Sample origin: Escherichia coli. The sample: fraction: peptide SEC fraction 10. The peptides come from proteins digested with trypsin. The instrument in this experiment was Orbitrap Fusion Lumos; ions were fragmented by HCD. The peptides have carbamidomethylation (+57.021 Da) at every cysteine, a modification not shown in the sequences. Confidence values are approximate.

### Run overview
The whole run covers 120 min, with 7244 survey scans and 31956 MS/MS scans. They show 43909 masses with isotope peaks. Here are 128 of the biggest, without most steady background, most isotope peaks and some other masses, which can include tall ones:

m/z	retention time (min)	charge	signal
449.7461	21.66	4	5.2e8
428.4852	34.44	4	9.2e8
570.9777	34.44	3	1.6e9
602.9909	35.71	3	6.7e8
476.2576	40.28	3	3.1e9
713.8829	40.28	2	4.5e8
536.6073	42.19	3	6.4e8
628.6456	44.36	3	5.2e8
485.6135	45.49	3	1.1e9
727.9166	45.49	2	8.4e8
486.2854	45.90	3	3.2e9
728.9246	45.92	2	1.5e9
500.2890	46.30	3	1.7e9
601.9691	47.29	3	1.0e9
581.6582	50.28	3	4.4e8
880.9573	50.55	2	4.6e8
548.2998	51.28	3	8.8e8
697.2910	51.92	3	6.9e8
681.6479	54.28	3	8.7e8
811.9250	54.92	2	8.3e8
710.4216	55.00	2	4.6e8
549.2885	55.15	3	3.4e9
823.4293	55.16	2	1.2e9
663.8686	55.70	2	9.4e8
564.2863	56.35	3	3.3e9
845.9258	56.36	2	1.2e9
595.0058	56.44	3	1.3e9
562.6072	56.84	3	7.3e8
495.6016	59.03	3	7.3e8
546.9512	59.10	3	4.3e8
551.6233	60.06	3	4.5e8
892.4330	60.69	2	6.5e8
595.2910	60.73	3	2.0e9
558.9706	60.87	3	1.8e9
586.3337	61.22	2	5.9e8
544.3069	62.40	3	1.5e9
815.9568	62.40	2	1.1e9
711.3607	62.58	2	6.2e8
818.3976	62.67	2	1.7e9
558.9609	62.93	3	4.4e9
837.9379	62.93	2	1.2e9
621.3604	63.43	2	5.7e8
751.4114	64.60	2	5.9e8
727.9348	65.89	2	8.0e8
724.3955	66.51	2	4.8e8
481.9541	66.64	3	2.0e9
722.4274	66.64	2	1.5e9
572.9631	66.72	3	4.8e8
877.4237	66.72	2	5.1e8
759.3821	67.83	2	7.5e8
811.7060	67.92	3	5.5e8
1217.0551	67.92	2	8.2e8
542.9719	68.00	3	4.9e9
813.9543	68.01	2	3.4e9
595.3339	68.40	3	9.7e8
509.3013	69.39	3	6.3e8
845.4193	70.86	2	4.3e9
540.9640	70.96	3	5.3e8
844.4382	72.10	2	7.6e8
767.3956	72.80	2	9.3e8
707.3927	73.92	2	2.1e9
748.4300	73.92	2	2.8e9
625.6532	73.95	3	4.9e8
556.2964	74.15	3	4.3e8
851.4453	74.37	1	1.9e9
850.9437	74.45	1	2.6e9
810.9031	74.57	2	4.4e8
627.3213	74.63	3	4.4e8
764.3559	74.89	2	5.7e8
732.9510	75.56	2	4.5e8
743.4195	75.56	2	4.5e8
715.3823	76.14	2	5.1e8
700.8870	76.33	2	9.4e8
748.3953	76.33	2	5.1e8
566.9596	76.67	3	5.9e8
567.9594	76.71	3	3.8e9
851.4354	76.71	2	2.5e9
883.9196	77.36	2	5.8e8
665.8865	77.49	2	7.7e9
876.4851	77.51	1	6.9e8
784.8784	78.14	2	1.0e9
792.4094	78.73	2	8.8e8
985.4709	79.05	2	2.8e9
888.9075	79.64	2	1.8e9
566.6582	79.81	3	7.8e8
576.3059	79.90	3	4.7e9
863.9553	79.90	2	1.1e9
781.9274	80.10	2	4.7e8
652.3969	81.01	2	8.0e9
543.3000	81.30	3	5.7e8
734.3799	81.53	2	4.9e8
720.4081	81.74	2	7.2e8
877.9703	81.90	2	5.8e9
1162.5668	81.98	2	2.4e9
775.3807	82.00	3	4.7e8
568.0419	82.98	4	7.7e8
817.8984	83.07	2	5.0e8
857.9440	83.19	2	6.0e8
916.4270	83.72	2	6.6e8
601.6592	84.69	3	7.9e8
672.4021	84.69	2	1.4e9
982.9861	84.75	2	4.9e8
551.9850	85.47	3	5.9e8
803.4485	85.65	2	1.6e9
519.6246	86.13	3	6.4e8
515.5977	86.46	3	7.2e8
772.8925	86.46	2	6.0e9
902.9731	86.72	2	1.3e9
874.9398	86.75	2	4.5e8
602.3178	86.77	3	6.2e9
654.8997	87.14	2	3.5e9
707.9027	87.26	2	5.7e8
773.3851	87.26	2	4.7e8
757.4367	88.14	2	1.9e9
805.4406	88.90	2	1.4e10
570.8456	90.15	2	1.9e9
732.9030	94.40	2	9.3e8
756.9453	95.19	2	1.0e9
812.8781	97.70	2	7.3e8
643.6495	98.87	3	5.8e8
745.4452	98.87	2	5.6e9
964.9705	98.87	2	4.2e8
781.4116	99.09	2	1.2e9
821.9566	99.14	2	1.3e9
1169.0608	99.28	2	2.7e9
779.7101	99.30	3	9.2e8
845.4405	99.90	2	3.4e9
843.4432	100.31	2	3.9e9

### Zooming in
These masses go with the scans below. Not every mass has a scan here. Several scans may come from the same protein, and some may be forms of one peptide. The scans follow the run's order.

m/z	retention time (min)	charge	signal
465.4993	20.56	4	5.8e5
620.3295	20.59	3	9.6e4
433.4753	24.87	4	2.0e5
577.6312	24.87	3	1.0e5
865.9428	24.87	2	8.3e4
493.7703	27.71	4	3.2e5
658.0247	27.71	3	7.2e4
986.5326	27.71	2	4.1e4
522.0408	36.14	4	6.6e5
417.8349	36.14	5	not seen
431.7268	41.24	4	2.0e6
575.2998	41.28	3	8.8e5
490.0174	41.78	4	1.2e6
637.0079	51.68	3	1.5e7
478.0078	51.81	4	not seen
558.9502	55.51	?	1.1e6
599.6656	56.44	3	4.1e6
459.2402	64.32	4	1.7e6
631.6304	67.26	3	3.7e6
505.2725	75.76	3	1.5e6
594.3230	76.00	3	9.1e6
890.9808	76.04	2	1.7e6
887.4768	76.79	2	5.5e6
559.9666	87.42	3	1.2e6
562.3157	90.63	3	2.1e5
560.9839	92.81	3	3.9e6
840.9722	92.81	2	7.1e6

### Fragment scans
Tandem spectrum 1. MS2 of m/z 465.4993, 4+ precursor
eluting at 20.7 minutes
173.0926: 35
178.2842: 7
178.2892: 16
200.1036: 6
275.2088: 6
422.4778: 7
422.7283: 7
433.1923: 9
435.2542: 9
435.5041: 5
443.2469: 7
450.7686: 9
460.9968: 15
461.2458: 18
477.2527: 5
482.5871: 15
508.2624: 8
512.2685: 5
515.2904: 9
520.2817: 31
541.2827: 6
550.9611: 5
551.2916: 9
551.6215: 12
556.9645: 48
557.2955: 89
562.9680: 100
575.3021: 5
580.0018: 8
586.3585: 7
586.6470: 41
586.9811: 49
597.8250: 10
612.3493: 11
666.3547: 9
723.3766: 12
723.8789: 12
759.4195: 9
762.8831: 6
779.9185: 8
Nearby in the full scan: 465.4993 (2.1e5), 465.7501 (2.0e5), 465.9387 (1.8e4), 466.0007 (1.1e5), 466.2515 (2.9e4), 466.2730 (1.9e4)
Leading candidate: TAQINHLQGHFAEHKK, almost certain, 99%
Annotated peaks:
m/z 173.0926: b2
m/z 200.1036: int. AQ
m/z 275.2088: y2
m/z 422.4778: y14++++
m/z 422.7283: y14++++ isotope
m/z 460.9968: prec-H2O++++
m/z 461.2458: prec-NH3++++
m/z 477.2527: y8++
m/z 482.5871: y12+++
m/z 520.2817: y13+++
m/z 541.2827: y9++
m/z 562.9680: y14+++
m/z 586.6470: y15+++
m/z 586.9811: y15+++ isotope
m/z 597.8250: y10++
m/z 612.3493: y5
m/z 666.3547: y11++
m/z 723.3766: y12++
m/z 723.8789: y12++ isotope
m/z 759.4195: y6
m/z 779.9185: y13++

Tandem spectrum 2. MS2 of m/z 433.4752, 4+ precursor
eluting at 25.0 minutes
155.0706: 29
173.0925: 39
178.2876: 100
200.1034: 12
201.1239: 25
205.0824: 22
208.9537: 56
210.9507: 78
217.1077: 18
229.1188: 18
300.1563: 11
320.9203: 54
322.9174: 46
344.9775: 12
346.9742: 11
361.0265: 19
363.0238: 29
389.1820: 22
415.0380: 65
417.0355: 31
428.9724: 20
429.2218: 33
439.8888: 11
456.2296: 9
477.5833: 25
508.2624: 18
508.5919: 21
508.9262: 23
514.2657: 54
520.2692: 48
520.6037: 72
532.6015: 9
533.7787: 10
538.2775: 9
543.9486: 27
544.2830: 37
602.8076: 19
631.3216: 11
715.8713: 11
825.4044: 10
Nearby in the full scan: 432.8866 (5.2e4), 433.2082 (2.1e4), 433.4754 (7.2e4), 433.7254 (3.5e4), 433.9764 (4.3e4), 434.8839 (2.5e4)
Relative to scan 1, the neutral mass is about 128.10 Da lighter. The peaks in common include scan 1's b2. Moved by the same mass, divided by the ion's charge: that scan's y6 to 631.3216 (y5 here), y10++ to 533.7787 (y9++ here), y12+++ to 439.8888 (y11+++ here), y13++ to 715.8713 (y12++ here), y13+++ to 477.5833 (y12+++ here).
Leading candidate: TAQINHLQGHFAEHK, almost certain, 99%
Annotated peaks:
m/z 173.0925: b2
m/z 428.9724: prec-H2O++++
m/z 429.2218: prec-NH3++++
m/z 439.8888: y11+++
m/z 477.5833: y12+++
m/z 520.2692: y13+++
m/z 520.6037: y13+++ isotope
m/z 533.7787: y9++
m/z 543.9486: y14+++
m/z 544.2830: y14+++ isotope
m/z 631.3216: y5
m/z 715.8713: y12++
m/z 825.4044: y7

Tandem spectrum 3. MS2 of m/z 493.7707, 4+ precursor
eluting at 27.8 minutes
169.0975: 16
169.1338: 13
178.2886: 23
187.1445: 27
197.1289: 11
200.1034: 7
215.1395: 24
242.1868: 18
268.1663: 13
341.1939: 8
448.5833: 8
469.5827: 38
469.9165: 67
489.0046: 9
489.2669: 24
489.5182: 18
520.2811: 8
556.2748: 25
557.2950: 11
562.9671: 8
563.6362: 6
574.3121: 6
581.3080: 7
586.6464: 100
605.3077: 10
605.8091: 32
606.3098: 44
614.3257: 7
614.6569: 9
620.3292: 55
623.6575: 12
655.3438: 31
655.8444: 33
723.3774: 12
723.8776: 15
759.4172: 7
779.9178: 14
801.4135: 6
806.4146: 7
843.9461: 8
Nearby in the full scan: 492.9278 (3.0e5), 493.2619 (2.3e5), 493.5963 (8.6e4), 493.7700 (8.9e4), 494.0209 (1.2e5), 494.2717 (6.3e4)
Against scan 1, the neutral mass is about 113.09 Da heavier. The peaks in common include that scan's y6, y12++, y13++, y13+++, y14+++ and y15+++.
Leading candidate: LTAQINHLQGHFAEHKK, highly likely, 85%
Annotated peaks:
m/z 187.1445: a2
m/z 197.1289: b2-H2O
m/z 200.1034: int. AQ
m/z 215.1395: b2
m/z 268.1663: b3-H2O
m/z 489.2669: prec-H2O++++
m/z 489.5182: prec-NH3++++
m/z 520.2811: y13+++
m/z 562.9671: y14+++
m/z 586.6464: y15+++
m/z 620.3292: y16+++
m/z 723.3774: y12++
m/z 723.8776: y12++ isotope
m/z 759.4172: y6
m/z 779.9178: y13++
m/z 843.9461: y14++

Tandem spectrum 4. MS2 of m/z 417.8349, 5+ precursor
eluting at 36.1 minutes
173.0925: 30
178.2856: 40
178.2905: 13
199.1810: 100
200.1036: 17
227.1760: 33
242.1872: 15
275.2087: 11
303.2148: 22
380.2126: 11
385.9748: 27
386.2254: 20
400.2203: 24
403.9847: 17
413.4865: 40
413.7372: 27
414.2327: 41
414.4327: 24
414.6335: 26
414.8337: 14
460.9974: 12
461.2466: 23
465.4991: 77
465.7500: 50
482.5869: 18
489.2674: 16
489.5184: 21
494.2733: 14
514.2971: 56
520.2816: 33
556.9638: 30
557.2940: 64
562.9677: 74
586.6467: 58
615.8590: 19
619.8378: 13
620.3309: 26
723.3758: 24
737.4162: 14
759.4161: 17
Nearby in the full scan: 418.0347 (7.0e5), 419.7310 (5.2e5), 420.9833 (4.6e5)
Compared with scan 3, the neutral mass is about 113.08 Da heavier. Recurring here: scan 3's y6, y12++, y13+++, y14+++, y15+++ and y16+++.
Leading candidate: LLTAQINHLQGHFAEHKK, highly likely, 85%
Annotated peaks:
m/z 199.1810: a2
m/z 227.1760: b2
m/z 275.2087: y2
m/z 380.2126: y6++
m/z 414.2327: prec-H2O^5
m/z 414.4327: prec-NH3^5
m/z 414.6335: prec-NH3^5 isotope
m/z 414.8337: prec-NH3^5 2nd isotope
m/z 482.5869: y12+++
m/z 520.2816: y13+++
m/z 562.9677: y14+++
m/z 586.6467: y15+++
m/z 620.3309: y16+++
m/z 723.3758: y12++
m/z 759.4161: y6

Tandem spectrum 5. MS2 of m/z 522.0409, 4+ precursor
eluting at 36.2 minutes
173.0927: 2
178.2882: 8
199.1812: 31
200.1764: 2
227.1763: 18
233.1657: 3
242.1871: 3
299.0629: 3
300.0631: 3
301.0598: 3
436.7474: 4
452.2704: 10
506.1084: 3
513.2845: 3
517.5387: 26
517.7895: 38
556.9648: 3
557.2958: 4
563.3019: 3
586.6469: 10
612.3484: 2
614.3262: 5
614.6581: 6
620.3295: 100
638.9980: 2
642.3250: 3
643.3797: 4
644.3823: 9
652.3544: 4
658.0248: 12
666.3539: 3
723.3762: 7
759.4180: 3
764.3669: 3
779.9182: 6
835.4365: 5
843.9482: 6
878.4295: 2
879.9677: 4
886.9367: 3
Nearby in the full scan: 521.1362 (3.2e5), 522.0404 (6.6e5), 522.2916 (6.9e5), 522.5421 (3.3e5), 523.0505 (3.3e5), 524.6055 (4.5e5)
The same neutral mass as scan 4, at another charge and at about the same time. The peaks in common include scan 4's b2, y6, y12++, y15+++ and y16+++.
Leading candidate: LLTAQINHLQGHFAEHKK, almost certain, 99%
Annotated peaks:
m/z 173.0927: int. TA
m/z 199.1812: a2
m/z 227.1763: b2
m/z 517.5387: prec-H2O++++
m/z 517.7895: prec-NH3++++
m/z 586.6469: y15+++
m/z 612.3484: y5
m/z 620.3295: y16+++
m/z 658.0248: y17+++
m/z 666.3539: y11++
m/z 723.3762: y12++
m/z 759.4180: y6
m/z 779.9182: y13++
m/z 835.4365: y14-NH3++
m/z 843.9482: y14++

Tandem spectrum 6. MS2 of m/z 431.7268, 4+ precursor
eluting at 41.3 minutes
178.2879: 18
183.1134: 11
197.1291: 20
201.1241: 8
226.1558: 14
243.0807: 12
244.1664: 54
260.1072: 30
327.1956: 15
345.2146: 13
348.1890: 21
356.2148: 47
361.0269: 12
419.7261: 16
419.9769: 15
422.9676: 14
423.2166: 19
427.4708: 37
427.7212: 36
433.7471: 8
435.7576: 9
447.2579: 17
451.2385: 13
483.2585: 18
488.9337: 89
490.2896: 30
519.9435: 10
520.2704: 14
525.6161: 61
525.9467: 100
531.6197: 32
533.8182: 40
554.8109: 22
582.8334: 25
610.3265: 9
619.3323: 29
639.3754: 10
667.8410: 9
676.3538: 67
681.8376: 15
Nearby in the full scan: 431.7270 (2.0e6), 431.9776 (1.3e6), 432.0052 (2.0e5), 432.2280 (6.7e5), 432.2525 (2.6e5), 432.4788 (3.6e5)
Leading candidate: MQLNEELRHEVTPK, almost certain, 99%
Annotated peaks:
m/z 183.1134: int. VT-H2O
m/z 201.1241: int. VT
m/z 226.1558: y2-H2O
m/z 243.0807: b2-NH3
m/z 244.1664: y2
m/z 260.1072: b2
m/z 327.1956: y8+++
m/z 345.2146: y3
m/z 427.4708: prec-NH3++++
m/z 427.7212: prec-NH3++++ isotope
m/z 433.7471: y7++
m/z 451.2385: y11+++
m/z 488.9337: y12+++
m/z 490.2896: y8++
m/z 531.6197: y13+++
m/z 554.8109: y9++
m/z 610.3265: y10-H2O++
m/z 619.3323: y10++
m/z 667.8410: y11-NH3++
m/z 676.3538: y11++

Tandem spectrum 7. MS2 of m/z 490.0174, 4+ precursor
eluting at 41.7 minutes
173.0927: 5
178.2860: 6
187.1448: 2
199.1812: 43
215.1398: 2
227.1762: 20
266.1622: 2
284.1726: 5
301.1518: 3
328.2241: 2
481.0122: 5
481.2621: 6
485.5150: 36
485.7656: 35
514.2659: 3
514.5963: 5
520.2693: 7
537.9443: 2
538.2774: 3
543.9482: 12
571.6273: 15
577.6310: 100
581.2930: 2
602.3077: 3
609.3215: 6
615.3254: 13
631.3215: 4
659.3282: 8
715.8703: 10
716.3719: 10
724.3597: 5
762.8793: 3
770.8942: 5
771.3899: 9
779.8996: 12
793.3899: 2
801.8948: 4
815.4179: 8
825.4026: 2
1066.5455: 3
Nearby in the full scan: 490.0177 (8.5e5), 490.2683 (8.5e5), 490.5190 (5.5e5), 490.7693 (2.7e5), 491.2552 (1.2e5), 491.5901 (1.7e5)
Compared with scan 5, this peptide measures about 128.09 Da lighter. Shared peaks include that scan's b2. Moved by the same mass, divided by the ion's charge: scan 5's y6 to 631.3215 (y5 here), y11++ to 602.3077 (y10++ here), y12++ to 659.3282 (y11++ here), y13++ to 715.8703 (y12++ here), y14++ to 779.8996 (y13++ here).
Leading candidate: LLTAQINHLQGHFAEHK, almost certain, 99%
Annotated peaks:
m/z 173.0927: int. TA
m/z 187.1448: int. LT-CO
m/z 199.1812: a2
m/z 215.1398: int. LT
m/z 227.1762: b2
m/z 266.1622: y2-H2O
m/z 284.1726: y2
m/z 301.1518: int. TAQ
m/z 328.2241: b3
m/z 485.5150: prec-H2O++++
m/z 485.7656: prec-NH3++++
m/z 520.2693: y13+++
m/z 543.9482: y14+++
m/z 577.6310: y15+++
m/z 602.3077: y10++
m/z 615.3254: y16+++
m/z 631.3215: y5
m/z 659.3282: y11++
m/z 715.8703: y12++
m/z 716.3719: y12++ isotope
m/z 770.8942: y13-H2O++
m/z 771.3899: y13-NH3++
m/z 779.8996: y13++
m/z 815.4179: y14++
m/z 825.4026: y7
m/z 1066.5455: y9

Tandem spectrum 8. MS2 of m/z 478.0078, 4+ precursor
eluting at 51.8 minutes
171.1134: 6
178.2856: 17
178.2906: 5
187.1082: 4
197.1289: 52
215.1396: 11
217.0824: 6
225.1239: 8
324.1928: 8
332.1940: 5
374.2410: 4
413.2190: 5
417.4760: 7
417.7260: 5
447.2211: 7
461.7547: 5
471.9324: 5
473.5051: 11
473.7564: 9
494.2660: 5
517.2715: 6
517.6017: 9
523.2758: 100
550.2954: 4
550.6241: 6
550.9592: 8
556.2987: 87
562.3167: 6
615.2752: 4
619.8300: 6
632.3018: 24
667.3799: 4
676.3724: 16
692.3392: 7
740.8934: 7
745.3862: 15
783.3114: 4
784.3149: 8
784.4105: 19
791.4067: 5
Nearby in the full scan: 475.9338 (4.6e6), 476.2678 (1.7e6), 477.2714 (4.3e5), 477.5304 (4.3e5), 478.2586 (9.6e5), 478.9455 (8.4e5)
Leading candidate: EIVSELDKHIIGQDNAK, almost certain, 99%
Annotated peaks:
m/z 171.1134: int. IG
m/z 187.1082: int. VS
m/z 215.1396: a2
m/z 217.0824: int. SE
m/z 225.1239: b2-H2O
m/z 324.1928: b3-H2O
m/z 332.1940: y3
m/z 417.4760: y15++++
m/z 417.7260: y15++++ isotope
m/z 447.2211: y4
m/z 473.5051: prec-H2O++++
m/z 473.7564: prec-H2O++++ isotope
m/z 494.2660: y13+++
m/z 517.2715: b9-H2O++
m/z 523.2758: y14+++
m/z 556.2987: y15+++
m/z 562.3167: y10++
m/z 615.2752: y6-NH3
m/z 619.8300: y11++
m/z 632.3018: y6
m/z 676.3724: y12++
m/z 740.8934: y13++
m/z 745.3862: y7
m/z 784.4105: y14++

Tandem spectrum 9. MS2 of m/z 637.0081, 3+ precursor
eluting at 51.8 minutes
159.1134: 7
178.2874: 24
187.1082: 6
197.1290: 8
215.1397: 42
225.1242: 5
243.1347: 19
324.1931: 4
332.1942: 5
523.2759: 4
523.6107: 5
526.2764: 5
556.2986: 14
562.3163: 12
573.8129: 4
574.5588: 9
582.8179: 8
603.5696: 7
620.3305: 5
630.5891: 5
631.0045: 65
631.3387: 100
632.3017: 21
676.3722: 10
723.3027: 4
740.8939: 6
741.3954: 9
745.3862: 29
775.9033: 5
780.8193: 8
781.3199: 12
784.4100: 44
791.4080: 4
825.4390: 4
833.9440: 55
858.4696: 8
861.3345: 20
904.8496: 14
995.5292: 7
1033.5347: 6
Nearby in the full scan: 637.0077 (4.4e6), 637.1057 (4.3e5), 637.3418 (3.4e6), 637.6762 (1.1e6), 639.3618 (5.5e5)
The same neutral mass as scan 8, in a different charge state and at about the same time. Shared peaks include scan 8's y6, y7, y10++, y12++, y13++, y14++, y14+++ and y15+++.
Leading candidate: EIVSELDKHIIGQDNAK, almost certain, 99%
Annotated peaks:
m/z 159.1134: int. VS-CO
m/z 187.1082: int. VS
m/z 215.1397: a2
m/z 225.1242: b2-H2O
m/z 243.1347: b2
m/z 324.1931: b3-H2O
m/z 332.1942: y3
m/z 523.2759: y14+++
m/z 523.6107: y14+++ isotope
m/z 526.2764: b9++
m/z 556.2986: y15+++
m/z 562.3163: y10++
m/z 573.8129: b10-H2O++
m/z 582.8179: b10++
m/z 631.0045: prec-H2O+++
m/z 631.3387: prec-NH3+++
m/z 632.3017: y6
m/z 676.3722: y12++
m/z 740.8939: y13++
m/z 741.3954: y13++ isotope
m/z 745.3862: y7
m/z 775.9033: y14-NH3++
m/z 784.4100: y14++
m/z 833.9440: y15++
m/z 858.4696: y8
m/z 995.5292: y9
m/z 1033.5347: b9-H2O

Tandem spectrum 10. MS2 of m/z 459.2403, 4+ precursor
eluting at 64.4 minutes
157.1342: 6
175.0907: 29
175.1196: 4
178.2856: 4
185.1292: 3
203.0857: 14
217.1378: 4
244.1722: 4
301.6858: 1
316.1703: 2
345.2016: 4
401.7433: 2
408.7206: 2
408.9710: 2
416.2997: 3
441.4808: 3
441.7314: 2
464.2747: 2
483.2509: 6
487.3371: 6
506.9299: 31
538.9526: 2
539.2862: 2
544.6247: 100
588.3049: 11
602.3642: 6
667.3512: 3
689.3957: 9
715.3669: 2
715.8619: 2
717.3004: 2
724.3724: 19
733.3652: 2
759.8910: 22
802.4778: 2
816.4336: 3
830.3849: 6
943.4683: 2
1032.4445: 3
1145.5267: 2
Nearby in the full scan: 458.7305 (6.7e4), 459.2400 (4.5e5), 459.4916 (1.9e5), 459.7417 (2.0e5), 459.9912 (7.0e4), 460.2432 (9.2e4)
Leading candidate: AMLANMRDELSDALKR, almost certain, 99%
Annotated peaks:
m/z 157.1342: int. LA-CO
m/z 175.0907: a2
m/z 175.1196: y1
m/z 185.1292: int. LA
m/z 203.0857: b2
m/z 244.1722: y4++
m/z 301.6858: y5++
m/z 316.1703: b3
m/z 345.2016: y6++
m/z 401.7433: y7++
m/z 408.7206: y14++++
m/z 408.9710: y14++++ isotope
m/z 416.2997: y3
m/z 441.4808: y15++++
m/z 441.7314: y15++++ isotope
m/z 483.2509: y12+++
m/z 487.3371: y4
m/z 506.9299: y13+++
m/z 544.6247: y14+++
m/z 588.3049: y15+++
m/z 602.3642: y5
m/z 667.3512: y11++
m/z 689.3957: y6
m/z 715.3669: y12-H2O++
m/z 715.8619: y12-NH3++
m/z 724.3724: y12++
m/z 759.8910: y13++
m/z 802.4778: y7
m/z 816.4336: y14++

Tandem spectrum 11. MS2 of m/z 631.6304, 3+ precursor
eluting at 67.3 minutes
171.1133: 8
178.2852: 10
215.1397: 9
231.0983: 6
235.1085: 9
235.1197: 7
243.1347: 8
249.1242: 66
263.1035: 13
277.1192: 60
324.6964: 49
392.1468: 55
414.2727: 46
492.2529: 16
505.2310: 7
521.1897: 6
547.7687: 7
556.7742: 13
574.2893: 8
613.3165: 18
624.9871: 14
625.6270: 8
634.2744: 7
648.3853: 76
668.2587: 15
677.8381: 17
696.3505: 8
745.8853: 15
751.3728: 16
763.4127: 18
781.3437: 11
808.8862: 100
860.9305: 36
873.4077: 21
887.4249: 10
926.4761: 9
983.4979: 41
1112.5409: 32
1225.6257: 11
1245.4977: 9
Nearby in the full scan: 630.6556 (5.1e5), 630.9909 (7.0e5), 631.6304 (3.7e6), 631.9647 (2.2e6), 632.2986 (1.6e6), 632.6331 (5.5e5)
Leading candidate: FEDFEIEGYDPHPGIK, almost certain, 99%
Annotated peaks:
m/z 171.1133: int. GI
m/z 215.1397: int. EI-CO
m/z 235.1085: int. DF-CO
m/z 235.1197: int. PH
m/z 243.1347: int. EI
m/z 249.1242: a2
m/z 263.1035: int. DF
m/z 277.1192: b2
m/z 324.6964: y6++
m/z 392.1468: b3
m/z 414.2727: y4
m/z 492.2529: y9++
m/z 505.2310: int. DFEI
m/z 521.1897: int. EDFE
m/z 547.7687: y10-H2O++
m/z 556.7742: y10++
m/z 613.3165: y11++
m/z 625.6270: prec-H2O+++
m/z 648.3853: y6
m/z 668.2587: b5
m/z 677.8381: y12++
m/z 751.3728: y13++
m/z 763.4127: y7
m/z 781.3437: b6
m/z 808.8862: y14++
m/z 873.4077: y15++
m/z 926.4761: y8
m/z 983.4979: y9
m/z 1112.5409: y10
m/z 1225.6257: y11
m/z 1245.4977: b10

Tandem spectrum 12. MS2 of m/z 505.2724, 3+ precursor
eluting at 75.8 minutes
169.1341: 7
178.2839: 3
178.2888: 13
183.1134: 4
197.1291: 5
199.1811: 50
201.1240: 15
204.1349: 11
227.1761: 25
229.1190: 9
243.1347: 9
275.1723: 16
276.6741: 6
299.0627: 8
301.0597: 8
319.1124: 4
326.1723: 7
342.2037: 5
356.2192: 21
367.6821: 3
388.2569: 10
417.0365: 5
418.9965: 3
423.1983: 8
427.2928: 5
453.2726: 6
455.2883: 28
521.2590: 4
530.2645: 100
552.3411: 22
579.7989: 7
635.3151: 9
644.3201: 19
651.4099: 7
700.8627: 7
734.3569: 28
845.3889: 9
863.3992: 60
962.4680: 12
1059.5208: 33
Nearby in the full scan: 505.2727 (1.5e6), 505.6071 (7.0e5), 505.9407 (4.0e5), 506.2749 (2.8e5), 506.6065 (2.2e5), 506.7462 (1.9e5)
Leading candidate: DLLPLVEGCTVST[Dehydrated]K, less likely, 15%; or DLLPLVEGCTVS[Dehydrated]TK, less likely, 15%; or DLLPLVEGCT[Dehydrated]VSTK, less likely, 10%
Same sequence; the site is what is uncertain.
Annotated peaks (first sequence):
m/z 201.1240: a2
m/z 229.1190: b2
m/z 342.2037: b3
m/z 367.6821: y7++
m/z 423.1983: y8-H2O++
m/z 552.3411: b5
m/z 651.4099: b6
m/z 734.3569: y7
m/z 845.3889: y8-H2O
m/z 863.3992: y8
m/z 962.4680: y9

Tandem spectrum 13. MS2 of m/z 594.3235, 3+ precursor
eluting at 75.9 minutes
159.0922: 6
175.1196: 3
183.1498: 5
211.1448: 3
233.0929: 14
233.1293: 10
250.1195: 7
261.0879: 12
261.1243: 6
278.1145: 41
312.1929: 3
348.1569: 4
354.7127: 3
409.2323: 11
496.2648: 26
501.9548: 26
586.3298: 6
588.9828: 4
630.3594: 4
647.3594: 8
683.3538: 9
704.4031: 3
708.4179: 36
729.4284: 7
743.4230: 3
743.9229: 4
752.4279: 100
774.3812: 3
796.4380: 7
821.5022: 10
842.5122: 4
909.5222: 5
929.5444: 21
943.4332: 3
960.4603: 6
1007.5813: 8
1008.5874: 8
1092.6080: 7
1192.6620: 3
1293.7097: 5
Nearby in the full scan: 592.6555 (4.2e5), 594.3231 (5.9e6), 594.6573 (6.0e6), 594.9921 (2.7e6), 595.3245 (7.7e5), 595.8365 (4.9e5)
Leading candidate: YNPLTGQWILVSPHR, almost certain, 99%
Annotated peaks:
m/z 159.0922: imm(W)
m/z 175.1196: y1
m/z 183.1498: int. PL-CO
m/z 211.1448: int. PL
m/z 250.1195: a2
m/z 261.0879: b2-NH3
m/z 278.1145: b2
m/z 312.1929: int. PLT
m/z 354.7127: y6++
m/z 409.2323: y3
m/z 496.2648: y4
m/z 501.9548: y13+++
m/z 647.3594: y11++
m/z 683.3538: int. PLTGQW
m/z 708.4179: y6
m/z 743.4230: y13-H2O++
m/z 743.9229: y13-H2O++ isotope
m/z 752.4279: y13++
m/z 774.3812: b7
m/z 821.5022: y7
m/z 943.4332: b8-NH3
m/z 960.4603: b8
m/z 1007.5813: y8
m/z 1008.5874: y8 isotope
m/z 1192.6620: y10
m/z 1293.7097: y11

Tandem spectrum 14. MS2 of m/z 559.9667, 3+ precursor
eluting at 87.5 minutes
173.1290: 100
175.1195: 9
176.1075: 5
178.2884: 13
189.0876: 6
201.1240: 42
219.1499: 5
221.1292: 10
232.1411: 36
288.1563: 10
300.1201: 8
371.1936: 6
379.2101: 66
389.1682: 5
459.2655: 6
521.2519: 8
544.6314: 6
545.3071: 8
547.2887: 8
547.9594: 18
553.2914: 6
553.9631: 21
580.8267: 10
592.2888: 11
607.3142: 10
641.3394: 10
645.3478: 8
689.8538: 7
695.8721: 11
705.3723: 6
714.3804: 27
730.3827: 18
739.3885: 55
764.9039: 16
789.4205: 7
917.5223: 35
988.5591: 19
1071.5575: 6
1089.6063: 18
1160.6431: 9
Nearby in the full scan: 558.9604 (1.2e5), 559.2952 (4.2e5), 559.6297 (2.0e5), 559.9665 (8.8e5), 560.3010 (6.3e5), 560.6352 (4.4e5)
Leading candidate: SLSTEATAKIVS[Dehydrated]EFGR, about even, 55%; or SLSTEATAKIVSE[Dehydrated]FGR, less likely, 35%
Same sequence; the site is what is uncertain.
Annotated peaks (first sequence):
m/z 173.1290: a2
m/z 175.1195: y1
m/z 189.0876: int. ST
m/z 201.1240: b2
m/z 232.1411: y2
m/z 288.1563: b3
m/z 371.1936: b4-H2O
m/z 379.2101: y3
m/z 389.1682: int. STEA
m/z 459.2655: y8++
m/z 545.3071: y10++
m/z 553.9631: prec-H2O+++
m/z 580.8267: y11++
m/z 641.3394: b13-H2O++
m/z 645.3478: y12++
m/z 695.8721: y13++
m/z 730.3827: y14-H2O++
m/z 739.3885: y14++
m/z 789.4205: y7
m/z 917.5223: y8
m/z 988.5591: y9
m/z 1089.6063: y10
m/z 1160.6431: y11

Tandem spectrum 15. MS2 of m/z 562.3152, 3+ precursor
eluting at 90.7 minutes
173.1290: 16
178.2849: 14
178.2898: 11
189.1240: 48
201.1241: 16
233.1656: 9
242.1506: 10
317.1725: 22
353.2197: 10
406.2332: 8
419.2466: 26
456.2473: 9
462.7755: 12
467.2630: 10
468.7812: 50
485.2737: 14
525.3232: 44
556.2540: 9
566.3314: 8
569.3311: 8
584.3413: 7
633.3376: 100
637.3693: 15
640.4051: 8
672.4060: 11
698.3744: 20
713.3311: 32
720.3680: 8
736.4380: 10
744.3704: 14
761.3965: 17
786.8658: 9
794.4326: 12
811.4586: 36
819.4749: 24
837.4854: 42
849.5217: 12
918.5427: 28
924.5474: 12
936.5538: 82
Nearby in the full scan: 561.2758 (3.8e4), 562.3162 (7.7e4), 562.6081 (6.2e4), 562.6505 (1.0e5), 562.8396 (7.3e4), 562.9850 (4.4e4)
Leading candidate: no peptide assigned

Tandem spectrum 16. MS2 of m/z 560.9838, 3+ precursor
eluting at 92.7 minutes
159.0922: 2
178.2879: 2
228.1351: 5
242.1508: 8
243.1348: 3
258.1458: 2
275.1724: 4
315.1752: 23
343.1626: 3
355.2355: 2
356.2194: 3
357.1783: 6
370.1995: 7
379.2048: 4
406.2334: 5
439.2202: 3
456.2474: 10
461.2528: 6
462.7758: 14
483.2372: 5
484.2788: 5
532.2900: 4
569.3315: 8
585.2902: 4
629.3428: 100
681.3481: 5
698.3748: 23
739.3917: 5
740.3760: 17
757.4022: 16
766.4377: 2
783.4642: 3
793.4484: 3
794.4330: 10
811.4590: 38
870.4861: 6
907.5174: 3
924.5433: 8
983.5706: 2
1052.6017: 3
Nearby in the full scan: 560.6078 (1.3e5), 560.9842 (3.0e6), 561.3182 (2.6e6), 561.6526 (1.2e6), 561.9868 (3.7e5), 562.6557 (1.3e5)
Leading candidate: LNEVIELLQPAWQK, almost certain, 99%
Annotated peaks:
m/z 159.0922: imm(W)
m/z 228.1351: b2
m/z 242.1508: int. LQ
m/z 243.1348: int. IE
m/z 258.1458: y2-NH3
m/z 275.1724: y2
m/z 315.1752: y5++
m/z 343.1626: int. NEV
m/z 355.2355: int. LLQ
m/z 356.2194: int. IEL
m/z 357.1783: b3
m/z 379.2048: y6++
m/z 439.2202: b4-NH3
m/z 456.2474: b4
m/z 461.2528: y3
m/z 483.2372: int. QPAW
m/z 484.2788: int. ELLQ
m/z 532.2900: y4
m/z 569.3315: b5
m/z 629.3428: y5
m/z 681.3481: b6-NH3
m/z 698.3748: b6
m/z 740.3760: y6-NH3
m/z 757.4022: y6
m/z 783.4642: a7
m/z 793.4484: b7-H2O
m/z 794.4330: b7-NH3
m/z 811.4590: b7
m/z 870.4861: y7
m/z 907.5174: b8-NH3
m/z 924.5433: b8
m/z 983.5706: y8
m/z 1052.6017: b9

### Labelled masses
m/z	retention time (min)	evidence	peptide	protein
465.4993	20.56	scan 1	TAQINHLQGHFAEHKK	rpsO
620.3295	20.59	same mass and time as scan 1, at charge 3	TAQINHLQGHFAEHKK	rpsO
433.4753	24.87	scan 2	TAQINHLQGHFAEHK	rpsO
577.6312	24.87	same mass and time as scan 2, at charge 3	TAQINHLQGHFAEHK	rpsO
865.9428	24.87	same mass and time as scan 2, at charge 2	TAQINHLQGHFAEHK	rpsO
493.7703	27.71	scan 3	LTAQINHLQGHFAEHKK	rpsO
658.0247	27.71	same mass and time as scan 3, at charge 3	LTAQINHLQGHFAEHKK	rpsO
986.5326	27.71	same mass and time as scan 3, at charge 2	LTAQINHLQGHFAEHKK	rpsO
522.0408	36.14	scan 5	LLTAQINHLQGHFAEHKK	rpsO
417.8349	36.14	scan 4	LLTAQINHLQGHFAEHKK	rpsO
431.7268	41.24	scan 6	MQLNEELRHEVTPK	hslU
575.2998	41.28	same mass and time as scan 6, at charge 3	MQLNEELRHEVTPK	hslU
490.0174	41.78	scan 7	LLTAQINHLQGHFAEHK	rpsO
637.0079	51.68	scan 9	EIVSELDKHIIGQDNAK	hslU
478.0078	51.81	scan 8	EIVSELDKHIIGQDNAK	hslU
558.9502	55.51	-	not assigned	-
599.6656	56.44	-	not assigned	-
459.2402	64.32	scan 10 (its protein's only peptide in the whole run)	AMLANMRDELSDALKR	suhB (rests on one peptide)
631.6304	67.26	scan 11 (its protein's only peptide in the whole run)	FEDFEIEGYDPHPGIK	thyA (rests on one peptide)
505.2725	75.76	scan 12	DLLPLVEGCTVST[Dehydrated]K (only a guess)	hslU, if the peptide is right
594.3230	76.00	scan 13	YNPLTGQWILVSPHR	galT
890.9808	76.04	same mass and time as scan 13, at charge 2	YNPLTGQWILVSPHR	galT
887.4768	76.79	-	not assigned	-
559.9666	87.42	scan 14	SLSTEATAKIVS[Dehydrated]EFGR (site uncertain)	rpsO
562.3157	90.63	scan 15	not assigned	-
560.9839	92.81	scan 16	LNEVIELLQPAWQK	yihD
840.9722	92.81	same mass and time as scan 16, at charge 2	LNEVIELLQPAWQK	yihD

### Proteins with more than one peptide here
- Scans 1, 2, 3, 4, 5, 7 and 14: 6 peptides of Small ribosomal subunit protein uS15 (rpsO, Q8X9M2). These scans cover residues 2-17 and 31-48 of its 89 residues.
- Scans 6, 8 and 9: 2 peptides of ATP-dependent protease ATPase subunit HslU (hslU, P0A6H6). These scans cover residues 8-24 and 38-51 of its 443 residues. Scan 12 may belong here too.